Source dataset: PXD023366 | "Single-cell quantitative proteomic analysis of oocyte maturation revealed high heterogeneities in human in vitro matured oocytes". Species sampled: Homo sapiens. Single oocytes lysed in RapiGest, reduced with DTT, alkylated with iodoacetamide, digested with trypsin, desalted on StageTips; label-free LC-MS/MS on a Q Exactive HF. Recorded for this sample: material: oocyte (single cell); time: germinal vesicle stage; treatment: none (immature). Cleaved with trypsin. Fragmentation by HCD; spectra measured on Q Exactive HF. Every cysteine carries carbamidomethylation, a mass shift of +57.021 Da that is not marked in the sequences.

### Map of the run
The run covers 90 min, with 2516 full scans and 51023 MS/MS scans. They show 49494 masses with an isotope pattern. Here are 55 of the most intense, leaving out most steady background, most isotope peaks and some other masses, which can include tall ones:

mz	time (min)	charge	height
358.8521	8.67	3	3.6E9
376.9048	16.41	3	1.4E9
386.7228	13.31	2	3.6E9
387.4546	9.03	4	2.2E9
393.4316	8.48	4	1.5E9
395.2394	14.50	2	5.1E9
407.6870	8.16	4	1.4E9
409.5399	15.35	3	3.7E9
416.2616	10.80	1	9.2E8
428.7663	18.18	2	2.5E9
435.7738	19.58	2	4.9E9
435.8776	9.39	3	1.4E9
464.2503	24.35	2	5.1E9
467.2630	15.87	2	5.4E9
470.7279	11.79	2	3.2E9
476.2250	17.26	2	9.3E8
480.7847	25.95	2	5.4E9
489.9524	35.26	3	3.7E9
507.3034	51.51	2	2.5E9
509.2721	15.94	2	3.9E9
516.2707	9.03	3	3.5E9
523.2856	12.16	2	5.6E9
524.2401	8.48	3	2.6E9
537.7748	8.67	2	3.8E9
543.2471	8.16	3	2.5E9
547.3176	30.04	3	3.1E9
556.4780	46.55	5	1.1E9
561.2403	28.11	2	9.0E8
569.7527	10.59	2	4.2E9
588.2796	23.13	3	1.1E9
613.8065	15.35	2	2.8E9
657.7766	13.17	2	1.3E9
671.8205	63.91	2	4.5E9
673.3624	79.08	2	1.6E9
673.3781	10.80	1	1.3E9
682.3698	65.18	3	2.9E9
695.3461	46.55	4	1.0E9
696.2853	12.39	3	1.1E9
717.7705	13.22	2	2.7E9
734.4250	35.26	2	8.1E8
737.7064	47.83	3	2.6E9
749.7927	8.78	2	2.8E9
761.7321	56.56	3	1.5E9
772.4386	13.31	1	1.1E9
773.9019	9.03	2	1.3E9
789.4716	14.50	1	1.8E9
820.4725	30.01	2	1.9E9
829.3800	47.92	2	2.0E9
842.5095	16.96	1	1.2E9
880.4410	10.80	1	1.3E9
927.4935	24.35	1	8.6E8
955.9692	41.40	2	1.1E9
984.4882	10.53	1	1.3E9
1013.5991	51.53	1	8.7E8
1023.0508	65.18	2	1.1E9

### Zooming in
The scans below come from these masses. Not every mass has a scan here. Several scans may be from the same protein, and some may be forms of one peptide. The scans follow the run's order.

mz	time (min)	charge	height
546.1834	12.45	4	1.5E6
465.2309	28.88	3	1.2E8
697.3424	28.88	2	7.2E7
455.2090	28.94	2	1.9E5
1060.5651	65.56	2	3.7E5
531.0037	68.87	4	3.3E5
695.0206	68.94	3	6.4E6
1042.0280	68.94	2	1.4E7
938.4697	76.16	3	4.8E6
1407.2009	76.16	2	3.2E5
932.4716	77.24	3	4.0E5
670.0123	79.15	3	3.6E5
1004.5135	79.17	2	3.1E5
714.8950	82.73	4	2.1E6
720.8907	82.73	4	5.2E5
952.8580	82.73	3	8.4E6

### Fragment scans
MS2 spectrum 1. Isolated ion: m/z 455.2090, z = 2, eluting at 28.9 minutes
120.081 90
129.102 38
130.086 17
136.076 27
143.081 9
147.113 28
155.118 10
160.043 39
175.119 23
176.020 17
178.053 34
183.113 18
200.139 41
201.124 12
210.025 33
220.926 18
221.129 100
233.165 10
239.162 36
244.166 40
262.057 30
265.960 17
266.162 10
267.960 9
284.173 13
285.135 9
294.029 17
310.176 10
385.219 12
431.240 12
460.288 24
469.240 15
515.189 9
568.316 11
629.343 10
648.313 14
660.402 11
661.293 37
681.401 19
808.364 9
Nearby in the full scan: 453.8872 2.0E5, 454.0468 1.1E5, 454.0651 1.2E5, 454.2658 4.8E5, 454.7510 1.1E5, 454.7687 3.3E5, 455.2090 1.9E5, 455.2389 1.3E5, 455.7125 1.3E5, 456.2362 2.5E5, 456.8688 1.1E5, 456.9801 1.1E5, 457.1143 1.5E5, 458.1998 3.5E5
Candidate sequences:
#1 TFDDFHK (confidence 0.99)
Identified fragments:
147.11,y1
284.17,y2
431.24,y3
661.29,y5
808.36,y6
129.10,y1-18
130.09,y1-17
266.16,y2-18
221.13,a2
515.19,internal DDFH
120.08,imm(F)

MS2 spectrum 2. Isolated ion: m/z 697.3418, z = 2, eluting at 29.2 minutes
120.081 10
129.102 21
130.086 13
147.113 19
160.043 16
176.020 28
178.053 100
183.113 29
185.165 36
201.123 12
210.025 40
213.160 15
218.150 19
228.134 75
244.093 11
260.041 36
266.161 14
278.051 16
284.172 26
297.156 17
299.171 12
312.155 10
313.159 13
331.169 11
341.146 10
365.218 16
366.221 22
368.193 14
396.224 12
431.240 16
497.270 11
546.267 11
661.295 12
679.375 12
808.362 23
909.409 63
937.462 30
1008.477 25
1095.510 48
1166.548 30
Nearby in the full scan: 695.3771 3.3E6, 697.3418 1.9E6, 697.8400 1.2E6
Compared with scan 1, the neutral mass is about 484.27 Da heavier. Shared peaks include that scan's y1, y2, y3, y5 and y6.
Candidate sequences:
#1 GAVASVTFDDFHK (confidence 0.99)
Identified fragments:
147.11,y1
284.17,y2
431.24,y3
546.27,y4
661.30,y5
808.36,y6
909.41,y7
1008.48,y8
1095.51,y9
1166.55,y10
228.13,b3
299.17,b4
129.10,y1-18
130.09,y1-17
266.16,y2-18
368.19,b5-18
183.11,internal VT-18
201.12,internal VT
120.08,imm(F)

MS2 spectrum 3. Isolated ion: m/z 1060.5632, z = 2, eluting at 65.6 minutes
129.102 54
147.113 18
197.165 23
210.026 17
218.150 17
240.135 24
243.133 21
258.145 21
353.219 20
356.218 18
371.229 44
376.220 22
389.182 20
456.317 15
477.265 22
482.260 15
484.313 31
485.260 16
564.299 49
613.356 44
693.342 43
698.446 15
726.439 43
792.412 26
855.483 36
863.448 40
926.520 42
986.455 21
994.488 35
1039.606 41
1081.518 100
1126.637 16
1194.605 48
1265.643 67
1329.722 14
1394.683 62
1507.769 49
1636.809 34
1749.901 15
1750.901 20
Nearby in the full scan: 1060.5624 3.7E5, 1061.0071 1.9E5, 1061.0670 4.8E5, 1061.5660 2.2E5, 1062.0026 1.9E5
Candidate sequences:
#1 KELLELEALSMAVESTGTAK (confidence 0.99)
Identified fragments:
147.11,y1
218.15,y2
376.22,y4
477.27,y5
564.30,y6
693.34,y7
792.41,y8
863.45,y9
994.49,y10
1081.52,y11
1194.61,y12
1265.64,y13
1394.68,y14
1507.77,y15
1636.81,y16
1749.90,y17
258.15,b2
371.23,b3
484.31,b4
613.36,b5
726.44,b6
855.48,b7
926.52,b8
1039.61,b9
1126.64,b10
129.10,y1-18
240.14,b2-18
353.22,b3-18
456.32,a4
698.45,a6
243.13,internal EL
356.22,internal ELL
389.18,internal SMAV
485.26,internal ELLE
1750.90,y17 isotope

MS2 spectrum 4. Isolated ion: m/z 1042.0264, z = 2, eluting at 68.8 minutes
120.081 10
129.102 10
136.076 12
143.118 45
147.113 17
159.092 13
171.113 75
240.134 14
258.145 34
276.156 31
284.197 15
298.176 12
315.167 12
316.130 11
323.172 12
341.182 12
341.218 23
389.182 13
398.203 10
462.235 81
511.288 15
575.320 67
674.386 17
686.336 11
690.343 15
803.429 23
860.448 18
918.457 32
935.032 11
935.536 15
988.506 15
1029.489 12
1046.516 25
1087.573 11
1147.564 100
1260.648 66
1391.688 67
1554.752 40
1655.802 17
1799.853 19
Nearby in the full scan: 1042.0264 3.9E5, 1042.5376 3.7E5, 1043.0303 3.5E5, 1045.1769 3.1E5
Candidate sequences:
#1 AVIGSTYMLTQDEVLWEK (confidence 0.99)
Identified fragments:
147.11,y1
276.16,y2
462.24,y3
575.32,y4
674.39,y5
803.43,y6
918.46,y7
1046.52,y8
1147.56,y9
1260.65,y10
1391.69,y11
1554.75,y12
1655.80,y13
1799.85,y15
171.11,b2
284.20,b3
341.22,b4
129.10,y1-18
258.15,y2-18
1029.49,y8-17
511.29,b6-18
143.12,a2
316.13,internal WE
136.08,imm(Y)
159.09,imm(W)

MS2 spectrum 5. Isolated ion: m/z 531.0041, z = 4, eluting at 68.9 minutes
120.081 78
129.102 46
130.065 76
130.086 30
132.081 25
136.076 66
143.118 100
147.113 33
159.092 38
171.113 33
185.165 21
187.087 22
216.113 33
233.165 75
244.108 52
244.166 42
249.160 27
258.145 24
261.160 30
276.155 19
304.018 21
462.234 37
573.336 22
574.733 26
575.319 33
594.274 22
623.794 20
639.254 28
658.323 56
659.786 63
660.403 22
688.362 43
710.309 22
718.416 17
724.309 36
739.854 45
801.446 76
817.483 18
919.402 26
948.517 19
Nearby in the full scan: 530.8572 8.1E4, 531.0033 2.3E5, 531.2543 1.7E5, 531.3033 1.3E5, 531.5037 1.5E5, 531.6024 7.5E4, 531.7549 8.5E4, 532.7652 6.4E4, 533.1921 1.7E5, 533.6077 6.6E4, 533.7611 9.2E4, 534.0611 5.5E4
Candidate sequences:
#1 AVIGSTYMLTQDEVLWEK and a calcium ion in place of two protons (+37.947 Da), position not fixed by the fragments (confidence 0.40)
Identified fragments:
147.11,y1
276.16,y2
462.23,y3
575.32,y4
919.40,y15^2+
171.11,b2
129.10,y1-18
130.09,y1-17
258.15,y2-18
143.12,a2
136.08,imm(Y)
159.09,imm(W)

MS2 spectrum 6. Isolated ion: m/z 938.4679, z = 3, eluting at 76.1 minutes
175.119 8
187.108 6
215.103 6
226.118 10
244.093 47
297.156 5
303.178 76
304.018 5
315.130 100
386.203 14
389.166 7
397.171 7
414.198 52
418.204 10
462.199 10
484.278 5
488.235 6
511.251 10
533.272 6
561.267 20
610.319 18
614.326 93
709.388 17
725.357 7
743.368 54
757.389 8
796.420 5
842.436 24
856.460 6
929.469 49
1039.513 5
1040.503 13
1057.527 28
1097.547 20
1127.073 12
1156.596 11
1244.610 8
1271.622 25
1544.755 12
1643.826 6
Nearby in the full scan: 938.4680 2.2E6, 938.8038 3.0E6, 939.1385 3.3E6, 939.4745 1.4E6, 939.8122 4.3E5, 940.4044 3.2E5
Candidate sequences:
#1 DQAVFPQN[Deamidated]GLVVSSVDVQSVEPVDQR (confidence 0.90)
Identified fragments:
175.12,y1
303.18,y2
418.20,y3
614.33,y5
743.37,y6
842.44,y7
929.47,y8
1057.53,y9
1156.60,y10
1271.62,y11
1544.76,y14
1643.83,y15
1127.07,y21^2+
244.09,b2
315.13,b3
414.20,b4
561.27,b5
725.36,y6-18
1039.51,y9-18
1040.50,y9-17
397.17,b4-17
386.20,a4
533.27,a5
187.11,internal VS
215.10,internal VD
226.12,internal PQ
389.17,internal SSVD
511.25,internal PQN[Deamidated]GL
610.32,internal PQN[Deamidated]GLV

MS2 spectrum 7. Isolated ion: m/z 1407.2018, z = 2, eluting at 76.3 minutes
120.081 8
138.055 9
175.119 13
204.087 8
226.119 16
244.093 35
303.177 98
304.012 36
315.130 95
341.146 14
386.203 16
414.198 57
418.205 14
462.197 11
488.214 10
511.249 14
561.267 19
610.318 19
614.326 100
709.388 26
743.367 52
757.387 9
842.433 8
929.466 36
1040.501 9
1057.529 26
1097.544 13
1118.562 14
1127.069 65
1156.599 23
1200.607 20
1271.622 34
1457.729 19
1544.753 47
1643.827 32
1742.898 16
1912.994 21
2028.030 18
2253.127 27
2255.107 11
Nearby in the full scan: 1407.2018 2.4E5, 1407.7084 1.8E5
Same neutral mass as scan 6, at another charge and at about the same time. Recurring here: that scan's y7, y8, y9, y10, y11, y14, y15 and y21^2+.
Candidate sequences:
#1 DQAVFPQN[Deamidated]GLVVSSVDVQSVEPVDQR (confidence 0.98)
Identified fragments:
175.12,y1
303.18,y2
418.21,y3
614.33,y5
743.37,y6
842.43,y7
929.47,y8
1057.53,y9
1156.60,y10
1271.62,y11
1457.73,y13
1544.75,y14
1643.83,y15
1742.90,y16
1912.99,y18
2028.03,y19
2253.13,y21
1127.07,y21^2+
1200.61,y22^2+
244.09,b2
315.13,b3
414.20,b4
561.27,b5
1040.50,y9-17
1118.56,y21-17^2+
386.20,a4
226.12,internal PQ
341.15,internal PQN[Deamidated]
488.21,internal FPQN[Deamidated]
511.25,internal PQN[Deamidated]GL
610.32,internal PQN[Deamidated]GLV
120.08,imm(F)

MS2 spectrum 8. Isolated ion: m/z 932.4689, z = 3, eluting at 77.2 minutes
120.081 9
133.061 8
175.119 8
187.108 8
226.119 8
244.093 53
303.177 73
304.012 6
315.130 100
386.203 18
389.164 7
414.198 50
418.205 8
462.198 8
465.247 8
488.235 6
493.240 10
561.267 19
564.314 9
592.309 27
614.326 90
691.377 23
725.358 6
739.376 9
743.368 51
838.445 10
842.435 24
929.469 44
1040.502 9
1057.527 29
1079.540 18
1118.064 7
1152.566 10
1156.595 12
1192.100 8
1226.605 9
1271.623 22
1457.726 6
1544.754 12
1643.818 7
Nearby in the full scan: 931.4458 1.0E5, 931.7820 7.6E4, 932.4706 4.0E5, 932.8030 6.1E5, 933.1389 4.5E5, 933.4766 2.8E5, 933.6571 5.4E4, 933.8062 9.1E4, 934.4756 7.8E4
Candidate sequences:
#1 DQAVFPQN[Ammonia-loss]GLVVSSVDVQSVEPVDQR (confidence 0.40)
#2 DQAVFPQ[Ammonia-loss]NGLVVSSVDVQSVEPVDQR (confidence 0.30)
The fragments leave the site open.
Identified fragments, taking the likeliest candidate:
175.12,y1
303.18,y2
418.21,y3
614.33,y5
743.37,y6
842.44,y7
929.47,y8
1057.53,y9
1156.60,y10
1271.62,y11
1457.73,y13
1544.75,y14
1643.82,y15
1118.06,y21^2+
244.09,b2
315.13,b3
414.20,b4
561.27,b5
1152.57,b11
725.36,y6-18
1040.50,y9-17
386.20,a4
187.11,internal VS
226.12,internal PQ
389.16,internal SSVD
493.24,internal PQN[Ammonia-loss]GL
592.31,internal PQN[Ammonia-loss]GLV
120.08,imm(F)

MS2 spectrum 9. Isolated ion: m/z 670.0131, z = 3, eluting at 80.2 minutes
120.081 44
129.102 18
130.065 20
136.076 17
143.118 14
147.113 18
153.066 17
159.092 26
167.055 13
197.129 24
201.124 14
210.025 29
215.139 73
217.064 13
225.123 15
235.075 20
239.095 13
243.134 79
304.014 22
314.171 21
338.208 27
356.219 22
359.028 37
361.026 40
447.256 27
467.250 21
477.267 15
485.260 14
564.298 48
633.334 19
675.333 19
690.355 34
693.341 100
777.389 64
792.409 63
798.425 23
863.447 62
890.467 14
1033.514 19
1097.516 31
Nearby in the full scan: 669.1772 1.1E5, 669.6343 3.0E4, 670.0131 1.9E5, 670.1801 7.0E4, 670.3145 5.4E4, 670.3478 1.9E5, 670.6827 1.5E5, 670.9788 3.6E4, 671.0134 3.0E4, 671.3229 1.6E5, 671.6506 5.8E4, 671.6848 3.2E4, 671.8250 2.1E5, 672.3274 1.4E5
Against scan 3, the neutral mass is about 112.09 Da lighter. Shared peaks include scan 3's y1, y5, y6, y7, y8 and y9.
Candidate sequences:
#1 ELLELEALSM[Oxidation]AVESTGTAK (confidence 0.99)
Identified fragments:
147.11,y1
477.27,y5
564.30,y6
693.34,y7
792.41,y8
863.45,y9
1097.52,y11
243.13,b2
356.22,b3
485.26,b4
798.43,b7
129.10,y1-18
201.12,y2-17
675.33,y7-18
1033.51,y11-64
225.12,b2-18
338.21,b3-18
467.25,b4-18
215.14,a2
217.06,internal SM[Oxidation]-18
235.08,internal SM[Oxidation]
314.17,internal LEA

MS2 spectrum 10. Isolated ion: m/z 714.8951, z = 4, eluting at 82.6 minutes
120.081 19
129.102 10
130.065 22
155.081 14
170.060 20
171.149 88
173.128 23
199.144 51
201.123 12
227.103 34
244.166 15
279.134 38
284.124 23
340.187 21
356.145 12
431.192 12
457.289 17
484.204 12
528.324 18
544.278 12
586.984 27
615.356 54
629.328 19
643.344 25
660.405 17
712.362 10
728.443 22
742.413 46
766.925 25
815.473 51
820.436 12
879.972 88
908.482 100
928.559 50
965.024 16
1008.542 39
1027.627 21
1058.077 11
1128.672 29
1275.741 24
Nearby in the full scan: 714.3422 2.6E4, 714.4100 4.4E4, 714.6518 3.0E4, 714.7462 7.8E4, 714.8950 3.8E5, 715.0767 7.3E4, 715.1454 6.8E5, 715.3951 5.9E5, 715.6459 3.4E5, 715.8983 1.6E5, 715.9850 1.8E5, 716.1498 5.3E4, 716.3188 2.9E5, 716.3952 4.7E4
Candidate sequences:
#1 VVFGPELVSLGPEEQFTVLSLSAGRPK (confidence 0.99)
Identified fragments:
244.17,y2
457.29,y4
528.32,y5
615.36,y6
728.44,y7
815.47,y8
928.56,y9
1027.63,y10
1128.67,y11
1275.74,y12
766.93,y14^2+
879.97,y16^2+
586.98,y16^3+
908.48,y17^2+
965.02,y18^2+
1008.54,y19^2+
1058.08,y20^2+
199.14,b2
629.33,b6
742.41,b7
129.10,y1-18
171.15,a2
155.08,internal GP
173.13,internal SL-28
201.12,internal SL
227.10,internal PE
284.12,internal GPE
340.19,internal PEL
356.15,internal PEE
431.19,internal FGPE
484.20,internal PEEQ
120.08,imm(F)

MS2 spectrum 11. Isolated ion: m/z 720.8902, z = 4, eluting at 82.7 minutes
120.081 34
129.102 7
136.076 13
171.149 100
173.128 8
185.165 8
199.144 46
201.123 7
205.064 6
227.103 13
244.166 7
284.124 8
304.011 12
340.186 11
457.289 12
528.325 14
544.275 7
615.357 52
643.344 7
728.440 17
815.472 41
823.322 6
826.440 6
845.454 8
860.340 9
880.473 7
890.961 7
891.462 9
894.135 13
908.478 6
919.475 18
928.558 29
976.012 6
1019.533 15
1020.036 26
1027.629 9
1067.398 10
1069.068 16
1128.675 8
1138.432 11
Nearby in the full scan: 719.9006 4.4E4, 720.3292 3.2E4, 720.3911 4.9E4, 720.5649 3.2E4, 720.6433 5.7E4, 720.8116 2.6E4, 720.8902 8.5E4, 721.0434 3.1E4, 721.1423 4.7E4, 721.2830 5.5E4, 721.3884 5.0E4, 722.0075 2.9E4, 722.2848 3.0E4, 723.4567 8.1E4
Candidate sequences:
#1 VVFGPELVSLGPEEQFTVLSLSAGRPK with an aluminium ion in place of three protons (+23.958 Da) (unlocalised) (confidence 0.40)
Identified fragments:
244.17,y2
457.29,y4
528.33,y5
615.36,y6
728.44,y7
815.47,y8
928.56,y9
1027.63,y10
1128.68,y11
908.48,y17^2+
199.14,b2
129.10,y1-18
171.15,a2
173.13,internal SL-28
201.12,internal SL
227.10,internal PE
284.12,internal GPE
120.08,imm(F)

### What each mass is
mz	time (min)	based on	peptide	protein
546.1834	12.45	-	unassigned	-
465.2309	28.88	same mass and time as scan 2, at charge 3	GAVASVTFDDFHK	MVP
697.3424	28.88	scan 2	GAVASVTFDDFHK	MVP
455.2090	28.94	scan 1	TFDDFHK	MVP
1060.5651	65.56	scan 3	KELLELEALSMAVESTGTAK	MVP
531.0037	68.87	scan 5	AVIGSTYMLTQDEVLWEK with a calcium ion in place of two protons (+37.947 Da) (unlocalised) (only a guess)	MVP, if the peptide is right
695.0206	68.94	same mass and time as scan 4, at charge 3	AVIGSTYMLTQDEVLWEK	MVP
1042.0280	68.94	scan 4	AVIGSTYMLTQDEVLWEK	MVP
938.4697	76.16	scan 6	DQAVFPQN[Deamidated]GLVVSSVDVQSVEPVDQR	MVP
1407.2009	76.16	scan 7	DQAVFPQN[Deamidated]GLVVSSVDVQSVEPVDQR	MVP
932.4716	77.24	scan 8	DQAVFPQN[Ammonia-loss]GLVVSSVDVQSVEPVDQR (only a guess)	MVP, if the peptide is right
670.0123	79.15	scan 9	ELLELEALSM[Oxidation]AVESTGTAK	MVP
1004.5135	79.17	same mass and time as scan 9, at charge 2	ELLELEALSM[Oxidation]AVESTGTAK	MVP
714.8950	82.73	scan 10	VVFGPELVSLGPEEQFTVLSLSAGRPK	MVP
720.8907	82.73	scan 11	VVFGPELVSLGPEEQFTVLSLSAGRPK with an aluminium ion in place of three protons (+23.958 Da); the site is not settled (only a guess)	MVP, if the peptide is right
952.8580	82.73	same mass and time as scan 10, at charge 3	VVFGPELVSLGPEEQFTVLSLSAGRPK	MVP

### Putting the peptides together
- Scans 1, 2, 3, 4, 6, 7, 9 and 10: 7 peptides of Major vault protein (MVP, Q14764). These scans cover residues 400-417, 480-506, 581-593, 624-649 and 704-723 of its 893 residues. Scans 5, 8 and 11 may belong here too.